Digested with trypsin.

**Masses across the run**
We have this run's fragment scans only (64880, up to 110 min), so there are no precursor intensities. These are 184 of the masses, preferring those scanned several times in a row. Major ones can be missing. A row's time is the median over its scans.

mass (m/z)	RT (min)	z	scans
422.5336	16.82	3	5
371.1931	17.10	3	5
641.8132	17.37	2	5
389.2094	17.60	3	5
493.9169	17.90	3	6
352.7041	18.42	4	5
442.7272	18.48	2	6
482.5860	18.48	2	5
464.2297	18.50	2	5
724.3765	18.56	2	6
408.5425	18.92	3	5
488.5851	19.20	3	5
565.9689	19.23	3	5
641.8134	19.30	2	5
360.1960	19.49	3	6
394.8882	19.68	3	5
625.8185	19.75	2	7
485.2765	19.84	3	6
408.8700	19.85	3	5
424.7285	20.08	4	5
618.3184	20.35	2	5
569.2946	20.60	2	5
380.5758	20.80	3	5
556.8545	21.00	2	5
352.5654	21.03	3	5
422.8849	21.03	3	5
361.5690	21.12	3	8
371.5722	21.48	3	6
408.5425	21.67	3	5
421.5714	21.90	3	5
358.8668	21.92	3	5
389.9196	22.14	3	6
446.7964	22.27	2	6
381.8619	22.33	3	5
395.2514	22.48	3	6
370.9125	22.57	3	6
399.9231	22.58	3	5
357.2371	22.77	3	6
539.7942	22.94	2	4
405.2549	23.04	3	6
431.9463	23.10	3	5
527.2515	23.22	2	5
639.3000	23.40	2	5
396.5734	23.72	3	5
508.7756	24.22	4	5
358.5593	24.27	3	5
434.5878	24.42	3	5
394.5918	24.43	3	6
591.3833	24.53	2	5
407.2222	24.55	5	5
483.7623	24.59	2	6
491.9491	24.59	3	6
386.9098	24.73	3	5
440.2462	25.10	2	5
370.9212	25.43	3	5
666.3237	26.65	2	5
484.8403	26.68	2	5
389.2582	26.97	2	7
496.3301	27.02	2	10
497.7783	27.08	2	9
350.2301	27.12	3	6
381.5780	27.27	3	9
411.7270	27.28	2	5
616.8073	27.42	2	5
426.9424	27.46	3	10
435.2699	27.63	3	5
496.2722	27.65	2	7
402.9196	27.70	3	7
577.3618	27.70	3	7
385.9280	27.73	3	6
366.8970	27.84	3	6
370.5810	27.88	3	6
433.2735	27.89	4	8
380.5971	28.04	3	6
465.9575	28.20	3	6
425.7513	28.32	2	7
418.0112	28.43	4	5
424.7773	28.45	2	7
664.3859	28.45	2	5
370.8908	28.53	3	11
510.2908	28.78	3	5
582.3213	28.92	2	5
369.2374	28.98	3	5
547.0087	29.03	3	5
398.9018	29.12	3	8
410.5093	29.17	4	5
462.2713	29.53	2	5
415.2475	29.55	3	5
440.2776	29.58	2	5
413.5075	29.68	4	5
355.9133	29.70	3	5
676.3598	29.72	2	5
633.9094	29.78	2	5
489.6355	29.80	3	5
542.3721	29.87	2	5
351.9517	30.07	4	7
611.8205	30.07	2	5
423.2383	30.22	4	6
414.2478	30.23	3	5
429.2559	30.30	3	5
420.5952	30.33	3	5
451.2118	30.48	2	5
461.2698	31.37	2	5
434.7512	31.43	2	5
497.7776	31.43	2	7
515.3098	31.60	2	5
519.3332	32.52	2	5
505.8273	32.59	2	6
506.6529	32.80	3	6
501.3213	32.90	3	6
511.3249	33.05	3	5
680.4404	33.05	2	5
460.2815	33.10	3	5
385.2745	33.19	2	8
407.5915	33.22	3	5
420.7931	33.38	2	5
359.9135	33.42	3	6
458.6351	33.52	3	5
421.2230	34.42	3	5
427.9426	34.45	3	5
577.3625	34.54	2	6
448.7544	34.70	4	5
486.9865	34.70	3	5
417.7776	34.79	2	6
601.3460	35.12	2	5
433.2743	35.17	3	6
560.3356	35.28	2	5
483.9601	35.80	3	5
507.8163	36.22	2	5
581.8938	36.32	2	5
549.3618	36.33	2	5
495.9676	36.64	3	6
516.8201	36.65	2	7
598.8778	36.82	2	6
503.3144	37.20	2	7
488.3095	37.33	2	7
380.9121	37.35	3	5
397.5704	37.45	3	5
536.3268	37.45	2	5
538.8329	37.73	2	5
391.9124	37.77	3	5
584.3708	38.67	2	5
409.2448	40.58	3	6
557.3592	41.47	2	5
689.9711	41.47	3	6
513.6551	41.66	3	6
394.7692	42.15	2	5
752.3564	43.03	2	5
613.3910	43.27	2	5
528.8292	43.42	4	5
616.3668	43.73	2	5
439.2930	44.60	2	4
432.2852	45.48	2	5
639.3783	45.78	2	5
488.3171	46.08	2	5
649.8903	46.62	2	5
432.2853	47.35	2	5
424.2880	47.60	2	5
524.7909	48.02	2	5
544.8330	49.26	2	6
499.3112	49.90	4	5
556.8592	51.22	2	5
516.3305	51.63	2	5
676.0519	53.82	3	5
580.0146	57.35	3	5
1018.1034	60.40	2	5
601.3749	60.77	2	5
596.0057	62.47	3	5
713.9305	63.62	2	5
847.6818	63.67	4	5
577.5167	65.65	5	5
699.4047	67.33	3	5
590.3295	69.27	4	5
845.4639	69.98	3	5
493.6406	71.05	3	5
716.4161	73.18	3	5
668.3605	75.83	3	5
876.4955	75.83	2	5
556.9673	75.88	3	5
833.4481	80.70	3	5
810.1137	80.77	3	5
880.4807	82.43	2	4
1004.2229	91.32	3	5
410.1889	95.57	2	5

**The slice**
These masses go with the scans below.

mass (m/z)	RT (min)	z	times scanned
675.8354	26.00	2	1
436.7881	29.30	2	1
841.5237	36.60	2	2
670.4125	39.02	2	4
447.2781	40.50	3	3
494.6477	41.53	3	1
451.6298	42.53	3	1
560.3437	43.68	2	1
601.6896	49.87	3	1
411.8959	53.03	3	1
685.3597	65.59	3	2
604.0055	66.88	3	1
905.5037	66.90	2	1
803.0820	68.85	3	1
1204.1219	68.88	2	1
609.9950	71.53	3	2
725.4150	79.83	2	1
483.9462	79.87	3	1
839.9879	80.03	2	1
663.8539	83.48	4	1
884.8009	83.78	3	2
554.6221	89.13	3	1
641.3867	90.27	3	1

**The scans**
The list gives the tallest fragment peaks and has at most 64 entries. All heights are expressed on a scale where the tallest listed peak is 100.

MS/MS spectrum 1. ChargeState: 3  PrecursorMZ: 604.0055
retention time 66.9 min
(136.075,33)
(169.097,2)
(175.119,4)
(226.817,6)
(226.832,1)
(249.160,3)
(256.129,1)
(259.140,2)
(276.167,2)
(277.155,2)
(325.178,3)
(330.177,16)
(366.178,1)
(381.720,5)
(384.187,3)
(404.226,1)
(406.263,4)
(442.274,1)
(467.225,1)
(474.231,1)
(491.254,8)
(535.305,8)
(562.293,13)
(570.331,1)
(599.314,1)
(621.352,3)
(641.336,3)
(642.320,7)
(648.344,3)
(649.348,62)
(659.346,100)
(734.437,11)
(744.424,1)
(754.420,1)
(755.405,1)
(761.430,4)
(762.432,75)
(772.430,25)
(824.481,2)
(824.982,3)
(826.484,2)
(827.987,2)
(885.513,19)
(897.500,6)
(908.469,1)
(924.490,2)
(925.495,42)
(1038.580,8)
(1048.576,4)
Putative peptide: (+304.21)-TENLYILPASQTR (99%)
Fragment matches: 659.35 (y6), 762.43 (b4), 649.35 (b3), 925.50 (b5), 136.08 (imm Y), 772.43 (y7), 885.51 (y8), 330.18 (y6 2+), 562.29 (y5), 734.44 (a4), 535.31 (b2), 491.25 (y4), 1038.58 (b6), 642.32 (y6-NH3), 897.50 (a5), 406.26 (b1), 1048.58 (y9), 175.12 (y1), 641.34 (y6-H2O), 384.19 (internal PASQ), 621.35 (a3), 249.16 (internal LY-CO), 169.10 (internal PA), 259.14 (y2-NH3), 277.16 (internal LY), 276.17 (y2), 908.47 (b5-NH3), 755.41 (y7-NH3), 474.23 (y4-NH3), 256.13 (internal PAS), 744.42 (b4-H2O), 404.23 (y3), 754.42 (y7-H2O)

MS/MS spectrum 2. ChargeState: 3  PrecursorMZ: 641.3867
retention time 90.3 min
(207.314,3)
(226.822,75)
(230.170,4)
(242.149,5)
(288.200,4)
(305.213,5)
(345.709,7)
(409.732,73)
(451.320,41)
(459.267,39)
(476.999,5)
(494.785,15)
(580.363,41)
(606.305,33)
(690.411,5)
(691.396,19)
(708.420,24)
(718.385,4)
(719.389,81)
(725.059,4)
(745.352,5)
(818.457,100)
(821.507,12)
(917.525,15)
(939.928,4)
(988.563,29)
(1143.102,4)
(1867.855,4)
Putative peptide: (+304.21)-AN(+0.98)DIVVALLQEK(+304.21) (95%)
Fragment matches: 818.46 (b5), 719.39 (b4), 451.32 (y1), 580.36 (y2), 606.31 (b3), 988.56 (b7), 708.42 (y3), 691.40 (y3-NH3), 917.53 (b6), 821.51 (y4), 345.71 (y3-H2O 2+), 305.21 (cleaved tag), 242.15 (internal LQ), 690.41 (y3-H2O)

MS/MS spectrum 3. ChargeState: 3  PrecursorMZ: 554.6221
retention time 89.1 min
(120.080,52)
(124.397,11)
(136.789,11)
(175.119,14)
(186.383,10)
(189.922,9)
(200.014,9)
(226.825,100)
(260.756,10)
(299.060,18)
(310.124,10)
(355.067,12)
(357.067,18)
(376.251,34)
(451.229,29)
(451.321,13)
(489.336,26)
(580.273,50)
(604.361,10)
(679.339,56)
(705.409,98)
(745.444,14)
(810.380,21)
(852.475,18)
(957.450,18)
Putative peptide: (+304.21)-ALTDFMVEFER (99%)
Fragment matches: 705.41 (b4), 679.34 (y5), 120.08 (imm F), 580.27 (y4), 376.25 (b1), 451.23 (y3), 489.34 (b2), 810.38 (y6), 957.45 (y7), 852.48 (b5), 175.12 (y1)

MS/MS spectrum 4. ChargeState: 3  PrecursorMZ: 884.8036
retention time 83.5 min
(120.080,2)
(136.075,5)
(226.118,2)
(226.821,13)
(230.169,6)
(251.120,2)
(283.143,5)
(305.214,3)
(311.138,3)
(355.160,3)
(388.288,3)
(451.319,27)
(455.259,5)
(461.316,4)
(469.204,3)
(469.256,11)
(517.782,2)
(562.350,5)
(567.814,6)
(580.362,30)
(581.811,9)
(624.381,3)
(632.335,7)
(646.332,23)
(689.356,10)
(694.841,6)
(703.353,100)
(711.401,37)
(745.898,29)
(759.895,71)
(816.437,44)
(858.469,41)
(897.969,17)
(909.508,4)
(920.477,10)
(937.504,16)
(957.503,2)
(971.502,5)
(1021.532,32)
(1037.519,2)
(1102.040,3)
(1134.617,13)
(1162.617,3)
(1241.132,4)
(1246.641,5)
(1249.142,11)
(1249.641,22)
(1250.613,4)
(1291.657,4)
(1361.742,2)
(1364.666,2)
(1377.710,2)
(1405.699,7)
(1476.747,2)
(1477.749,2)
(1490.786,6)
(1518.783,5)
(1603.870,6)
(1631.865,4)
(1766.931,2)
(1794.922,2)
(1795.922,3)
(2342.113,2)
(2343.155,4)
Putative peptide: (+304.21)-RYPSEPQENLLYFMEK(+304.21) (99%)
Fragment matches: 703.35 (b9 2+), 759.90 (b10 2+), 816.44 (b11 2+), 858.47 (y4), 711.40 (y3), 1021.53 (y5), 580.36 (y2), 745.90 (y9 2+), 451.32 (y1), 646.33 (b8 2+), 897.97 (b12 2+), 937.50 (b5), 1134.62 (y6), 469.26 (b5 2+), 920.48 (b5-NH3), 581.81 (b7 2+), 1405.70 (b9), 567.81 (y6 2+), 694.84 (b9-NH3 2+), 1490.79 (y9), 1603.87 (a11), 283.14 (internal YF-CO), 1518.78 (b10), 971.50 (b13 2+), 562.35 (y2-H2O), 136.08 (imm Y), 909.51 (a5), 1631.87 (b11), 461.32 (b1), 1291.66 (b8), 469.20 (internal PQEN), 305.21 (cleaved tag), 311.14 (internal YF), 1162.62 (b7), 624.38 (b2), 355.16 (internal EPQ), 1795.92 (b12 isotope), 1377.71 (a9), 1766.93 (a12), 120.08 (imm F), 517.78 (b6 2+), 1361.74 (y8), 226.12 (internal PQ), 1794.92 (b12)

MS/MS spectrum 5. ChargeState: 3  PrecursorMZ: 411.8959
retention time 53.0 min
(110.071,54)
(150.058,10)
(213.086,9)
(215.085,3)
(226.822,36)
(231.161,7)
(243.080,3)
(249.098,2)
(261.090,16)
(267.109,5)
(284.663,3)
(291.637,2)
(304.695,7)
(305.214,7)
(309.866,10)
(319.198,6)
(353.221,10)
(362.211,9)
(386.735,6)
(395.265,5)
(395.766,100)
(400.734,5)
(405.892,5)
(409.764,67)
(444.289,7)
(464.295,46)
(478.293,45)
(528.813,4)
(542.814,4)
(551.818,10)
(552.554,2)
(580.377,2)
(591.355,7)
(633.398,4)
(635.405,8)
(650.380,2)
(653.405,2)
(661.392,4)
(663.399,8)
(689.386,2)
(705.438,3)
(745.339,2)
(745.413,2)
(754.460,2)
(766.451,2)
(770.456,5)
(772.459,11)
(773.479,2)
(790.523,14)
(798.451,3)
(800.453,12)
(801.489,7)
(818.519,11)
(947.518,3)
Putative peptide: (+304.21)-RFPLHEM (98%)
Fragment matches: 409.76 (b4 2+), 110.07 (imm H), 478.29 (b5 2+), 261.09 (y2-H2O), 790.52 (a4), 818.52 (b4), 353.22 (b3 2+), 150.06 (y1), 801.49 (b4-NH3), 304.70 (b2 2+), 591.36 (b2-NH3), 305.21 (cleaved tag), 231.16 (b1 2+), 267.11 (internal HE), 405.89 (p-H2O 3+), 542.81 (b6 2+), 705.44 (b3), 249.10 (internal HE-H2O)

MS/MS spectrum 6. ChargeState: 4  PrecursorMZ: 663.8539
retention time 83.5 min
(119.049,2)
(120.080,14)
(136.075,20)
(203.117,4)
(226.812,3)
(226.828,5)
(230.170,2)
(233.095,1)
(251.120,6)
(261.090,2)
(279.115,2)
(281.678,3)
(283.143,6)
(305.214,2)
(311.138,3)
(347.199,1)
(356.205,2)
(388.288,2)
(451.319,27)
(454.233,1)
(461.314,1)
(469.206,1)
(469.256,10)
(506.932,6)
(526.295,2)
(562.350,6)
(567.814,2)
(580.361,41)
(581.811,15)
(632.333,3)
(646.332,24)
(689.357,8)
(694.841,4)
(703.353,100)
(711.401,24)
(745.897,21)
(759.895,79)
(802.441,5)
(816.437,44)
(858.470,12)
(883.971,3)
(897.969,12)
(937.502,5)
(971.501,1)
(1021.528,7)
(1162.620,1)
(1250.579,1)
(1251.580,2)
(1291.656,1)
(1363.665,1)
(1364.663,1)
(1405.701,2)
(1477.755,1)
The same neutral mass as scan 4, in a different charge state and at about the same time. Recurring here: that scan's b13 2+, y1, y2, y3, y4, y5, y6 2+ and y9 2+.
Putative peptide: (+304.21)-RYPSEPQENLLYFMEK(+304.21) (99%)
Fragment matches: 703.35 (b9 2+), 759.90 (b10 2+), 816.44 (b11 2+), 580.36 (y2), 451.32 (y1), 646.33 (b8 2+), 711.40 (y3), 745.90 (y9 2+), 136.08 (imm Y), 581.81 (b7 2+), 120.08 (imm F), 897.97 (b12 2+), 858.47 (y4), 469.26 (b5 2+), 1021.53 (y5), 283.14 (internal YF-CO), 562.35 (y2-H2O), 251.12 (internal FM-CO), 937.50 (b5), 694.84 (b9-NH3 2+), 311.14 (internal YF), 281.68 (y2-H2O 2+), 305.21 (cleaved tag), 1405.70 (b9), 356.21 (y3 2+), 567.81 (y6 2+), 261.09 (internal ME), 279.12 (internal FM), 233.10 (internal ME-CO), 1291.66 (b8), 1162.62 (b7), 461.31 (b1), 971.50 (b13 2+), 347.20 (y3-H2O 2+), 469.21 (internal PQEN)

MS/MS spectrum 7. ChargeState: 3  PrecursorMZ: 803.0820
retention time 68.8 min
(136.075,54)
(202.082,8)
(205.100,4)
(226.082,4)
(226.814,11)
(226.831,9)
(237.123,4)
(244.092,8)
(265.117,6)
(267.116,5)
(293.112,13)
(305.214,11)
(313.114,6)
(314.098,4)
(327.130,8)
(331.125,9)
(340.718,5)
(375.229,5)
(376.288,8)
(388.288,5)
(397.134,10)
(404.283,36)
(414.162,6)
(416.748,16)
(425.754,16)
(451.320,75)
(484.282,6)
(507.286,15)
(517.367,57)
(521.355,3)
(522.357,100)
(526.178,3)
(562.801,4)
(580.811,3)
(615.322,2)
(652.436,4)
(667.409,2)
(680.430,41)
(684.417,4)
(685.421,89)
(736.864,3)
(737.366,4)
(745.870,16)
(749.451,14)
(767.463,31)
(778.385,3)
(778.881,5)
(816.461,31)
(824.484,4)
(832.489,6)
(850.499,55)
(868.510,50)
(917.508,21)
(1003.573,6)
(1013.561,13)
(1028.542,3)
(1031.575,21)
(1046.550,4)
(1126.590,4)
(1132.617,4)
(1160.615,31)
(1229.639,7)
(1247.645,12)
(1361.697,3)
Putative peptide: (+304.21)-VIYSTYESNETMYAK(+304.21) (99%)
Fragment matches: 522.36 (y2), 685.42 (y3), 451.32 (y1), 517.37 (b2), 850.50 (b5-H2O), 136.08 (imm Y), 868.51 (b5), 680.43 (b3), 404.28 (b1), 1160.62 (b7), 816.46 (y4), 767.46 (b4), 917.51 (y5), 1031.58 (b6), 749.45 (b4-H2O), 1013.56 (b6-H2O), 293.11 (internal YE), 1247.65 (b8), 305.21 (cleaved tag), 331.13 (internal ESN), 202.08 (internal SN), 244.09 (internal NE), 376.29 (a1), 1229.64 (b8-H2O), 1003.57 (a6), 313.11 (internal ESN-H2O), 265.12 (internal TY), 237.12 (internal TY-CO), 226.08 (internal NE-H2O), 1132.62 (a7), 1046.55 (y6), 652.44 (a3), 1361.70 (b9), 1028.54 (y6-H2O), 667.41 (y3-H2O)

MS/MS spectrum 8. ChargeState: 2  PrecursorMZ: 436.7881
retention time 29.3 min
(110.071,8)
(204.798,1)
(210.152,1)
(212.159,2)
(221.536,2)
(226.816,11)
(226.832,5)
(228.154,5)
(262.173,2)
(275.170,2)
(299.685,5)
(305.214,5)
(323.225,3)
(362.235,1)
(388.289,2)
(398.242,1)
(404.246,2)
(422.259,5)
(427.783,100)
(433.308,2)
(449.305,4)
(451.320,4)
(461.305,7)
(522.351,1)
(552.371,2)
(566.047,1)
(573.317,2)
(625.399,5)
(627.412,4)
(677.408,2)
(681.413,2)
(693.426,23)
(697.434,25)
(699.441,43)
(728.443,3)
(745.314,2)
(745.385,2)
Putative peptide: unidentified

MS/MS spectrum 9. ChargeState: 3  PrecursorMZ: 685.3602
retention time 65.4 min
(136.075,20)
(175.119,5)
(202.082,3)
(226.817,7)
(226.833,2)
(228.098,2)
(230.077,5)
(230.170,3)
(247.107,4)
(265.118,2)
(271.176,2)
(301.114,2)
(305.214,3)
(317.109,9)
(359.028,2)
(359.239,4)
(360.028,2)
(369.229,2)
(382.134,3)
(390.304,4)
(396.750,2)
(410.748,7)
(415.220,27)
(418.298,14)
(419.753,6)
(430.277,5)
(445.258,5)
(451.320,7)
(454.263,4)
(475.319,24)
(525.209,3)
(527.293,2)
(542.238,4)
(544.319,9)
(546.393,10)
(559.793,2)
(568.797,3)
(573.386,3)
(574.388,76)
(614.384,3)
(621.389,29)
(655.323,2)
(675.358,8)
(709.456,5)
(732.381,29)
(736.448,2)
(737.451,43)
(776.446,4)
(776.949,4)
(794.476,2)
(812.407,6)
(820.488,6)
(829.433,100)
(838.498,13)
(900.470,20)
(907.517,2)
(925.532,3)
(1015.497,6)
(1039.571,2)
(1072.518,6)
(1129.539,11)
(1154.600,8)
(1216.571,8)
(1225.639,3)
Putative peptide: (+304.21)-IGVYTSGGDAPGMNAAIR (99%)
Fragment matches: 829.43 (y8), 574.39 (b3), 737.45 (b4), 732.38 (y7), 415.22 (y8 2+), 475.32 (b2), 136.08 (imm Y), 900.47 (y9), 418.30 (b1), 838.50 (b5), 1129.54 (y12), 546.39 (a3), 544.32 (y5), 317.11 (internal SGGD), 1154.60 (b9), 1216.57 (y13), 675.36 (y6), 1015.50 (y10), 820.49 (b5-H2O), 1072.52 (y11), 812.41 (y8-NH3), 175.12 (y1), 230.08 (internal GGD), 709.46 (a4), 430.28 (y4), 359.24 (y3), 247.11 (internal YT-H2O), 542.24 (internal PGMNAA), 390.30 (a1), 305.21 (cleaved tag), 1225.64 (b10), 202.08 (internal SGG), 925.53 (b6), 265.12 (internal YT), 1039.57 (b8), 527.29 (y5-NH3), 907.52 (b6-H2O), 271.18 (y2-NH3), 301.11 (internal GGDA)

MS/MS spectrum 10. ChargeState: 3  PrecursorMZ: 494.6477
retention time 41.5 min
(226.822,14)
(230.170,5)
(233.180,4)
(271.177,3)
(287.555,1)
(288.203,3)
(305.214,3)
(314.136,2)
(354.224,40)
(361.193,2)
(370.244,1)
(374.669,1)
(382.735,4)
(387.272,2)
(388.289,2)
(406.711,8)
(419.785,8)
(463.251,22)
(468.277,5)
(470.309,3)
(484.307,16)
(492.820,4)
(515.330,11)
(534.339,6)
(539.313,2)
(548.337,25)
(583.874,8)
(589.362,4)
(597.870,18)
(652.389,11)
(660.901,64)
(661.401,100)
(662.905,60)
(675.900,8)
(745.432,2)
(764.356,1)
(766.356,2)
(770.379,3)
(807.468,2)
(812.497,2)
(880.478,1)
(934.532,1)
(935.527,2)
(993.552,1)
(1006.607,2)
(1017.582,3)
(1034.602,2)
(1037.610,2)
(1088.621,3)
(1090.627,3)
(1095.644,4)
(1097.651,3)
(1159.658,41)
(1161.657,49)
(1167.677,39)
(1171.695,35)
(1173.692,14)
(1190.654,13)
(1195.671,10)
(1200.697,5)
Putative peptide: (+304.21)-TK(+304.21)EQVLR (90%)
Fragment matches: 548.34 (b4 2+), 597.87 (b5 2+), 484.31 (b3 2+), 515.33 (y4), 419.79 (b2 2+), 589.36 (b5-NH3 2+), 271.18 (y2-NH3), 288.20 (y2), 305.21 (cleaved tag), 387.27 (y3), 370.24 (y3-NH3)

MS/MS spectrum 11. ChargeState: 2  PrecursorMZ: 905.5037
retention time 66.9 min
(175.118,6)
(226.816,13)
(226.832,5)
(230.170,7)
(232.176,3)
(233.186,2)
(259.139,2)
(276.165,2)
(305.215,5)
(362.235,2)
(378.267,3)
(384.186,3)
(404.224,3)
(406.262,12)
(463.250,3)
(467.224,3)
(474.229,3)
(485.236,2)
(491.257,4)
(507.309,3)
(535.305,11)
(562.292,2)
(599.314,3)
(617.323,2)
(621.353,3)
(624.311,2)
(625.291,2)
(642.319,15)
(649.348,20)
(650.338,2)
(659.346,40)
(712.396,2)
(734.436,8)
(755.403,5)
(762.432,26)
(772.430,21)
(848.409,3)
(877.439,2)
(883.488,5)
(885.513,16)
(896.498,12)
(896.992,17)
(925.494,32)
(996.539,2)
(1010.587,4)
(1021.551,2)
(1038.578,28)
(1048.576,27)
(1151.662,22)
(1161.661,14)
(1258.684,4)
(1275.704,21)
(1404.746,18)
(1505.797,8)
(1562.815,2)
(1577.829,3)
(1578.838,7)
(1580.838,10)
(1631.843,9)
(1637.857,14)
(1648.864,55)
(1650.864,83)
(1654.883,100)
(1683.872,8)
The same neutral mass as scan 1, in a different charge state and at about the same time. Shared peaks include scan 1's y2, y3, y4, y5, y6, y7, y8 and y9.
Putative peptide: (+304.21)-TENLYILPASQTR (99%)
Fragment matches: 659.35 (y6), 925.49 (b5), 1038.58 (b6), 1048.58 (y9), 762.43 (b4), 1151.66 (b7), 1275.70 (y11), 772.43 (y7), 649.35 (b3), 1404.75 (y12), 896.99 (p-NH3 2+), 885.51 (y8), 642.32 (y6-NH3), 1161.66 (y10), 406.26 (b1), 896.50 (p-H2O 2+), 535.31 (b2), 734.44 (a4), 175.12 (y1), 755.40 (y7-NH3), 305.22 (cleaved tag), 1010.59 (a6), 1258.68 (y11-NH3), 491.26 (y4), 474.23 (y4-NH3), 384.19 (internal PASQ), 507.31 (a2), 404.22 (y3), 378.27 (a1), 621.35 (a3), 562.29 (y5), 276.17 (y2), 259.14 (y2-NH3), 1021.55 (b6-NH3), 485.24 (internal PASQT)

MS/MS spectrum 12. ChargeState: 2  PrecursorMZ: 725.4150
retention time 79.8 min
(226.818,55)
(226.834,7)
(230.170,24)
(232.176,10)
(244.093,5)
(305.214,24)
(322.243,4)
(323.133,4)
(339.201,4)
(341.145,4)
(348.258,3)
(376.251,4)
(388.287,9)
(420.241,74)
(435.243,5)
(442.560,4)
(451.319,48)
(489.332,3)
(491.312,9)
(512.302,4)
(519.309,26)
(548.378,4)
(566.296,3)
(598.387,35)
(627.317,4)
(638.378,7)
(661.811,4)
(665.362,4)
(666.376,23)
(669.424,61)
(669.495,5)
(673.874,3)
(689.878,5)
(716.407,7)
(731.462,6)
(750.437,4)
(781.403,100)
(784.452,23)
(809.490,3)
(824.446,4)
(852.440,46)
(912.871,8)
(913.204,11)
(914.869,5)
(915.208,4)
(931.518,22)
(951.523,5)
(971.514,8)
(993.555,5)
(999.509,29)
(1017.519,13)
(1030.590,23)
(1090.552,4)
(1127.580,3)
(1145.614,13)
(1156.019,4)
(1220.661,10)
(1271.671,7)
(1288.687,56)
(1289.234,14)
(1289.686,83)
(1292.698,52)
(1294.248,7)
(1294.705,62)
Putative peptide: (+304.21)-DVFDAFK(+304.21) (99%)
Fragment matches: 781.40 (b4), 420.24 (b1), 669.42 (y3), 451.32 (y1), 852.44 (b5), 598.39 (y2), 999.51 (b6), 519.31 (b2), 305.21 (cleaved tag), 1030.59 (y6), 784.45 (y4), 666.38 (b3), 931.52 (y5), 491.31 (a2), 971.51 (a6), 716.41 (p-H2O 2+), 638.38 (a3), 824.45 (a5)

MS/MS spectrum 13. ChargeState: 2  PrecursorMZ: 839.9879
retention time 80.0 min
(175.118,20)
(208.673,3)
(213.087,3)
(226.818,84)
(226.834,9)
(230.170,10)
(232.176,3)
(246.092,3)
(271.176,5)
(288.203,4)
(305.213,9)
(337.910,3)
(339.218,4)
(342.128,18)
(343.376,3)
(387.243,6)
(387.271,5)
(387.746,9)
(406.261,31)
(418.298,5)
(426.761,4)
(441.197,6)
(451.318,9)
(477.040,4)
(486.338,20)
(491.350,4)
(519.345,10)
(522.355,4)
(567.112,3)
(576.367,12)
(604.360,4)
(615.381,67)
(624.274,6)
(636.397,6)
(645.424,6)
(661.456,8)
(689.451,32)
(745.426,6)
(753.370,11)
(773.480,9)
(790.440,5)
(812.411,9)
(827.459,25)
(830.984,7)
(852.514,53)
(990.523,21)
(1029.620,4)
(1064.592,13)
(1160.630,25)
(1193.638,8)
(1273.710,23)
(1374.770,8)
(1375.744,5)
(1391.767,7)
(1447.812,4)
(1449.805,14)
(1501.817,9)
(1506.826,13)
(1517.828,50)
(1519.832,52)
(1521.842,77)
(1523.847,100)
Putative peptide: (+304.21)-TLGLYPDEVVLR (99%)
Fragment matches: 615.38 (y5), 852.51 (b5), 689.45 (b4), 406.26 (b1), 827.46 (y7), 1160.63 (y10), 1273.71 (y11), 990.52 (y8), 486.34 (y4), 175.12 (y1), 342.13 (internal PDE), 1064.59 (b7), 576.37 (b3), 519.35 (b2), 305.21 (cleaved tag), 661.46 (a4), 1193.64 (b8), 830.98 (p-H2O 2+), 1391.77 (b10), 441.20 (internal PDEV), 387.27 (y3), 271.18 (y2-NH3), 491.35 (a2), 288.20 (y2)

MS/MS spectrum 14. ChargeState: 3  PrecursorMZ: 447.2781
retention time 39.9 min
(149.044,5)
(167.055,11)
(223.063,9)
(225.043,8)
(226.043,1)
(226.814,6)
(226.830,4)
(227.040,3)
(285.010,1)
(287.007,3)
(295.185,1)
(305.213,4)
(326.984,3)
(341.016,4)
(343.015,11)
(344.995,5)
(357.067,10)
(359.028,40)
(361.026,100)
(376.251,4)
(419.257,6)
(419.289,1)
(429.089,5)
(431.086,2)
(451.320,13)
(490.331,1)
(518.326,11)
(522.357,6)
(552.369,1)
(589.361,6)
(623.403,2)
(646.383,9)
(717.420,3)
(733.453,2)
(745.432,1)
Putative peptide: (+304.21)-NVAGATAK(+304.21) (99%)
Fragment matches: 451.32 (y1), 518.33 (b2), 646.38 (b4), 522.36 (y2), 589.36 (b3), 419.26 (b1), 305.21 (cleaved tag), 717.42 (b5), 623.40 (y3), 733.45 (y5-H2O), 490.33 (a2)

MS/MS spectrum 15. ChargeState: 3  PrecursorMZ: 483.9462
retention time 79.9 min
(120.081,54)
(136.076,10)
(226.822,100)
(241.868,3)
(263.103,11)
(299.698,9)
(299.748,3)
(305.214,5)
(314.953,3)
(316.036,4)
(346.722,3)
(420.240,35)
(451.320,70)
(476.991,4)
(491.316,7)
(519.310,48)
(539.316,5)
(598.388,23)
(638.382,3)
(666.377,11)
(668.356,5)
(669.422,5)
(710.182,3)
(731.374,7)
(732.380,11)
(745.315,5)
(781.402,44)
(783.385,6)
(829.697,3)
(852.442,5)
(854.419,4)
The same neutral mass as scan 12, in a different charge state and at about the same time. Recurring here: that scan's b1, b2, b3, b4, b5, y1, y2 and y3.
Putative peptide: (+304.21)-DVFDAFK(+304.21) (99%)
Fragment matches: 451.32 (y1), 120.08 (imm F), 519.31 (b2), 781.40 (b4), 420.24 (b1), 598.39 (y2), 666.38 (b3), 263.10 (internal FD), 299.70 (y2 2+), 491.32 (a2), 669.42 (y3), 852.44 (b5), 305.21 (cleaved tag), 638.38 (a3)

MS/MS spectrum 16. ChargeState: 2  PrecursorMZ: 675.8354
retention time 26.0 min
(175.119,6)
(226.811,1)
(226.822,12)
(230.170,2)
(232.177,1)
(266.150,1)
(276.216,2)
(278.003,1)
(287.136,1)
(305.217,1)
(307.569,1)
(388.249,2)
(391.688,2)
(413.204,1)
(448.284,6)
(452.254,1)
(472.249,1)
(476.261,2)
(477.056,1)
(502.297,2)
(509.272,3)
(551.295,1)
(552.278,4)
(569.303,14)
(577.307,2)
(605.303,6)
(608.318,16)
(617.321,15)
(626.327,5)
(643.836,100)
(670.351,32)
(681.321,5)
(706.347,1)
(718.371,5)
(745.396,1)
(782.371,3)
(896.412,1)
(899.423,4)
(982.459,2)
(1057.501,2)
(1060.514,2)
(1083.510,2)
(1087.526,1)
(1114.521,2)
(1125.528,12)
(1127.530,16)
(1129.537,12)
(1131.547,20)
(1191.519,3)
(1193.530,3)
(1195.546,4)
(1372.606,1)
Putative peptide: (+304.21)-M(+15.99)NDTPPAER (99%)
Fragment matches: 643.84 (p-CH4SO 2+), 670.35 (y6), 617.32 (b3-CH4SO), 569.30 (y5), 175.12 (y1), 681.32 (b3), 718.37 (b4-CH4SO), 552.28 (y5-NH3), 899.42 (y8), 782.37 (b4), 502.30 (b2-CH4SO), 472.25 (y4), 266.15 (internal PPA), 305.22 (cleaved tag), 452.25 (b1), 287.14 (y2-NH3), 551.30 (y5-H2O)

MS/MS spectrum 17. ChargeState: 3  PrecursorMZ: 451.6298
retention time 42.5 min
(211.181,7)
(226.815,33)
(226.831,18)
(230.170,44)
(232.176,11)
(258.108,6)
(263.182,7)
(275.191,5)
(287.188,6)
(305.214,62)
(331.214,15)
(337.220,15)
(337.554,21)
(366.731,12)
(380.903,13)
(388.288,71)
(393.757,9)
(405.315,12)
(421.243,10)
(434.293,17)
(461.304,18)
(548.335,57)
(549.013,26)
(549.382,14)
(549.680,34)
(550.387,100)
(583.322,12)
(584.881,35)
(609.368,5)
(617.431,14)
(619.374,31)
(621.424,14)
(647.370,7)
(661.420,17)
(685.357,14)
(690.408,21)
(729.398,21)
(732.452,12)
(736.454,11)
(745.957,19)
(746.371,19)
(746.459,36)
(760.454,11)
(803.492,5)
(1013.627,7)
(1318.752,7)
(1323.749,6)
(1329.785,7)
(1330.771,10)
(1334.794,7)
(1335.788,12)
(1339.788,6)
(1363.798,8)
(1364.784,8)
Putative peptide: ALK(+304.21)DAVK(+304.21) (95%)
Fragment matches: 550.39 (y2), 305.21 (cleaved tag), 584.88 (y5 2+), 619.37 (internal K(+304.21)DA), 434.29 (y1-NH3), 661.42 (internal LK(+304.21)D), 621.42 (y3), 617.43 (b3), 366.73 (b4 2+), 732.45 (b4), 736.45 (y4), 803.49 (b5)

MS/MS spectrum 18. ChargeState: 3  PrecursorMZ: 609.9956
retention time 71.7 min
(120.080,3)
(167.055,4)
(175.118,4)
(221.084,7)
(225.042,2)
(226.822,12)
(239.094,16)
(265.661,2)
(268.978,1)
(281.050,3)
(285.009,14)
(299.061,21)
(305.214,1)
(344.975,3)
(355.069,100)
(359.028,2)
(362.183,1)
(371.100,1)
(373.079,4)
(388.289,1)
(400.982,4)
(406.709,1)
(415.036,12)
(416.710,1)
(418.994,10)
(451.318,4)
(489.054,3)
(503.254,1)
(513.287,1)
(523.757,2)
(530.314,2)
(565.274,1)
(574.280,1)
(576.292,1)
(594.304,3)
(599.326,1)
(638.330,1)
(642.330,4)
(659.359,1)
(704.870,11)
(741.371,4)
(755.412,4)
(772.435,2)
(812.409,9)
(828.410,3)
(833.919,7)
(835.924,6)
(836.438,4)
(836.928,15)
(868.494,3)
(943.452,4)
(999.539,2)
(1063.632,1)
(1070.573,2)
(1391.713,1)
Putative peptide: (+304.21)-DSSFAMLLEAQRR (99%)
Fragment matches: 704.87 (y12 2+), 812.41 (b5), 943.45 (b6), 755.41 (y6-NH3), 642.33 (y5-NH3), 741.37 (b4), 175.12 (y1), 868.49 (y7-NH3), 120.08 (imm F), 594.30 (b3), 530.31 (y4), 265.66 (y4 2+), 999.54 (y8-NH3), 772.44 (y6), 1070.57 (y9-NH3), 513.29 (y4-NH3), 659.36 (y5), 1391.71 (y12-NH3), 305.21 (cleaved tag), 576.29 (b3-H2O)

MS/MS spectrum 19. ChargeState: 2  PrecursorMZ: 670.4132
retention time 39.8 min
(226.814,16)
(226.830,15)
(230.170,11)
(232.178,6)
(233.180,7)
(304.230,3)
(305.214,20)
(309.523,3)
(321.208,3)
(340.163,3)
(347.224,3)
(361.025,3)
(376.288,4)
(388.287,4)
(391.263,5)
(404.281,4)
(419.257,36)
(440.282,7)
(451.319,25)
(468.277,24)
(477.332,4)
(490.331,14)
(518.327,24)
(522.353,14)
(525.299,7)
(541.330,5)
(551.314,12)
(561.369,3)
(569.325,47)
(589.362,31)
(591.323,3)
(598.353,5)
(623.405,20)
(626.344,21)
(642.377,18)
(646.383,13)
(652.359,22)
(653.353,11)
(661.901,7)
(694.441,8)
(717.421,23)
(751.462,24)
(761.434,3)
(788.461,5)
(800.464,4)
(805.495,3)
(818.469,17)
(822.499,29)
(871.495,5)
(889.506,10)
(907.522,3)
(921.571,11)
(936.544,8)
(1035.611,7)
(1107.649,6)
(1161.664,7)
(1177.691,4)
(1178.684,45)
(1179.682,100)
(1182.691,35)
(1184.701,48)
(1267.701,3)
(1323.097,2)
The same neutral mass as scan 14, at another charge and at about the same time. Recurring here: scan 14's b1, b2, b3, b4, b5, y1, y2 and y3.
Putative peptide: (+304.21)-NVAGATAK(+304.21) (99%)
Fragment matches: 419.26 (b1), 589.36 (b3), 822.50 (y6), 451.32 (y1), 518.33 (b2), 751.46 (y5), 717.42 (b5), 305.21 (cleaved tag), 623.41 (y3), 818.47 (b6), 522.35 (y2), 490.33 (a2), 646.38 (b4), 921.57 (y7), 889.51 (b7), 694.44 (y4), 661.90 (p-NH3 2+), 871.50 (b7-H2O), 391.26 (a1), 800.46 (b6-H2O), 561.37 (a3)

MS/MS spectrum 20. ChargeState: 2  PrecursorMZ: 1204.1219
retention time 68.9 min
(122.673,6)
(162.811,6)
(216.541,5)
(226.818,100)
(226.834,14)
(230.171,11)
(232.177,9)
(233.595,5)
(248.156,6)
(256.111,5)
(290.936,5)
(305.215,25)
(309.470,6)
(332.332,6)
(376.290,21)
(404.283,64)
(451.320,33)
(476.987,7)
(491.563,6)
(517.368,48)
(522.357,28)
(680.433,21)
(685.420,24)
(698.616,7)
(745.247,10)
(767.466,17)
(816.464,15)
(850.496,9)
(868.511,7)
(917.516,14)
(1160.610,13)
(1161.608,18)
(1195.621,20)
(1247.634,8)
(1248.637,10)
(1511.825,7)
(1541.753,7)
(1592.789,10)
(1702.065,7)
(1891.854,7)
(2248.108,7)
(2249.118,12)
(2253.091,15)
The same neutral mass as scan 7, at another charge and at about the same time. Shared peaks include scan 7's b5, b7, b8, y1, y2, y3, y4 and y5.
Putative peptide: (+304.21)-VIYSTYESNETMYAK(+304.21) (99%)
Fragment matches: 404.28 (b1), 517.37 (b2), 451.32 (y1), 522.36 (y2), 305.22 (cleaved tag), 685.42 (y3), 376.29 (a1), 680.43 (b3), 1195.62 (p-NH3 2+), 1161.61 (b7 isotope), 767.47 (b4), 816.46 (y4), 917.52 (y5), 1160.61 (b7), 1248.64 (b8 isotope), 850.50 (b5-H2O), 1247.63 (b8), 868.51 (b5)

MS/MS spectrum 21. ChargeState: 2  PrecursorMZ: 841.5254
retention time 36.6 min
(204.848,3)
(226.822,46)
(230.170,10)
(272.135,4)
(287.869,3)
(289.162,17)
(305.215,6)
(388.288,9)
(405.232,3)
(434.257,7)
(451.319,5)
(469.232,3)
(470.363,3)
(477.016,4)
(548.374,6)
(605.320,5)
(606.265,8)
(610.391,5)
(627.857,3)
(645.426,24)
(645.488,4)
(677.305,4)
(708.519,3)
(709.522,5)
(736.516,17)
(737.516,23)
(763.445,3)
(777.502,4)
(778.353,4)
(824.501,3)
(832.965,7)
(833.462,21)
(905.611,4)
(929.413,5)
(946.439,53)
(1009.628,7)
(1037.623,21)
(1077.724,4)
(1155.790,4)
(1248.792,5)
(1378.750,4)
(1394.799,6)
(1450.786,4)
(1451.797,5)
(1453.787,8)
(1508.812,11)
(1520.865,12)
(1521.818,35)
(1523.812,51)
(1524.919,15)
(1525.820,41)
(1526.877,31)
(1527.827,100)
Putative peptide: (+304.21)-EGNK(+304.21)PPK(+304.21) (90%)
Fragment matches: 645.43 (y3), 1037.62 (b4), 1009.63 (a4), 434.26 (b1), 305.22 (cleaved tag), 548.37 (y2), 605.32 (b3), 451.32 (y1), 1248.79 (y6), 1077.72 (y4)
Likely co-fragmented peptide: (+304.21)-K(+304.21)PATAGMENR, 2+, precursor 841.98. Ions: 289.16 (y2), 606.27 (y5), 677.31 (y6), 778.35 (y7), 905.61 (b3), 946.44 (y9), 1394.80 (b8)

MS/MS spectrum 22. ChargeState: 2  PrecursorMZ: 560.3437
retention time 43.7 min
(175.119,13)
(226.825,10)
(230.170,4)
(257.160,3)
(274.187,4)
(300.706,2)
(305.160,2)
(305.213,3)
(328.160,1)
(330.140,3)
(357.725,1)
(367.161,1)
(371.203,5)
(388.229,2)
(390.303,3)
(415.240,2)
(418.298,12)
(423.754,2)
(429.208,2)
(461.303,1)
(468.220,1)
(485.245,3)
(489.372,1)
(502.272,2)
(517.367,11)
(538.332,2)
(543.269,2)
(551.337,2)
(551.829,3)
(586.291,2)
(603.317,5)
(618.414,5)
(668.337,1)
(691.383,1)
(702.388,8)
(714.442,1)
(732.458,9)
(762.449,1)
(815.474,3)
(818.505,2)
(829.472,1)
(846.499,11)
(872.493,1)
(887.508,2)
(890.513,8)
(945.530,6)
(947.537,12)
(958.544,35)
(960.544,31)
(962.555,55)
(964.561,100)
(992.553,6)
Putative peptide: (+304.21)-LVTNNVR (99%)
Fragment matches: 175.12 (y1), 418.30 (b1), 517.37 (b2), 846.50 (b5), 732.46 (b4), 702.39 (y6), 618.41 (b3), 371.20 (y3-NH3), 603.32 (y5), 274.19 (y2), 390.30 (a1), 485.25 (y4-NH3), 551.83 (p-NH3 2+), 257.16 (y2-NH3), 305.21 (cleaved tag), 330.14 (internal TNN), 429.21 (internal VTNN), 551.34 (p-H2O 2+), 502.27 (y4), 818.51 (a5), 388.23 (y3), 586.29 (y5-NH3), 489.37 (a2), 829.47 (b5-NH3), 328.16 (internal NNV), 714.44 (b4-H2O)

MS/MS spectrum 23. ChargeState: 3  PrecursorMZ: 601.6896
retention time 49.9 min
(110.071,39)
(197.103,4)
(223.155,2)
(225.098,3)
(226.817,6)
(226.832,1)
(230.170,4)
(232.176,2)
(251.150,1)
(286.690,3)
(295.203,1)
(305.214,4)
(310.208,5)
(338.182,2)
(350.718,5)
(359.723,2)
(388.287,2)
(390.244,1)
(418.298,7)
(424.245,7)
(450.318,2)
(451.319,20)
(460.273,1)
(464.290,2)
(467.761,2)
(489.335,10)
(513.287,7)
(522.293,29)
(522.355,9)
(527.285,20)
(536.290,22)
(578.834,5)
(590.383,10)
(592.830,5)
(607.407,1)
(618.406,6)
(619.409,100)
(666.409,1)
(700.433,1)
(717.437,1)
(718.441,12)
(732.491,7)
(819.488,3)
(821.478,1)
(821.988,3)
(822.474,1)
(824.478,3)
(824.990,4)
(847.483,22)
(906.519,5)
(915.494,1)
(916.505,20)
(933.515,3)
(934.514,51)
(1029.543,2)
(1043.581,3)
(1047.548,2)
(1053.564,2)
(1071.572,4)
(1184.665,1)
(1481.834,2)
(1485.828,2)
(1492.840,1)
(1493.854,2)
Putative peptide: (+304.21)-LATQQ(+0.98)SHIPAK(+304.21) (99%)
Fragment matches: 619.41 (y3), 934.51 (b6), 110.07 (imm H), 847.48 (b5), 536.29 (b7 2+), 527.29 (b7-H2O 2+), 451.32 (y1), 916.51 (b6-H2O), 718.44 (b4), 489.34 (b2), 590.38 (b3), 522.36 (y2), 732.49 (y4), 418.30 (b1), 906.52 (a6), 310.21 (y3 2+), 592.83 (b8 2+), 1071.57 (b7), 305.21 (cleaved tag), 197.10 (internal SH-CO), 1043.58 (a7), 819.49 (a5), 225.10 (internal SH), 223.16 (internal HI-CO), 338.18 (internal SHI), 1053.56 (b7-H2O), 700.43 (b4-H2O), 251.15 (internal HI), 1184.67 (b8)

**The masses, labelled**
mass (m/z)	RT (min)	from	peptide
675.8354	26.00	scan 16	(+304.21)-M(+15.99)NDTPPAER
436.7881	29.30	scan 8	unknown
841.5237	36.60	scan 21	(+304.21)-EGNK(+304.21)PPK(+304.21)
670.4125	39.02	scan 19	(+304.21)-NVAGATAK(+304.21)
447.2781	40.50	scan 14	(+304.21)-NVAGATAK(+304.21)
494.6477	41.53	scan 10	(+304.21)-TK(+304.21)EQVLR
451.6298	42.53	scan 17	ALK(+304.21)DAVK(+304.21)
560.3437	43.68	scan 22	(+304.21)-LVTNNVR
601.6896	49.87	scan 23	(+304.21)-LATQQ(+0.98)SHIPAK(+304.21)
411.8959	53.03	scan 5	(+304.21)-RFPLHEM
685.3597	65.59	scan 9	(+304.21)-IGVYTSGGDAPGMNAAIR
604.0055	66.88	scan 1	(+304.21)-TENLYILPASQTR
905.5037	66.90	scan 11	(+304.21)-TENLYILPASQTR
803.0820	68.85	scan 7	(+304.21)-VIYSTYESNETMYAK(+304.21)
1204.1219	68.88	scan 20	(+304.21)-VIYSTYESNETMYAK(+304.21)
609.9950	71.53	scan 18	(+304.21)-DSSFAMLLEAQRR
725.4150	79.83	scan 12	(+304.21)-DVFDAFK(+304.21)
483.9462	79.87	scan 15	(+304.21)-DVFDAFK(+304.21)
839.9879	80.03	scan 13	(+304.21)-TLGLYPDEVVLR
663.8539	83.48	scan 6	(+304.21)-RYPSEPQENLLYFMEK(+304.21)
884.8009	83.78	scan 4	(+304.21)-RYPSEPQENLLYFMEK(+304.21)
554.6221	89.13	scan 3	(+304.21)-ALTDFMVEFER
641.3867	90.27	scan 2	(+304.21)-AN(+0.98)DIVVALLQEK(+304.21)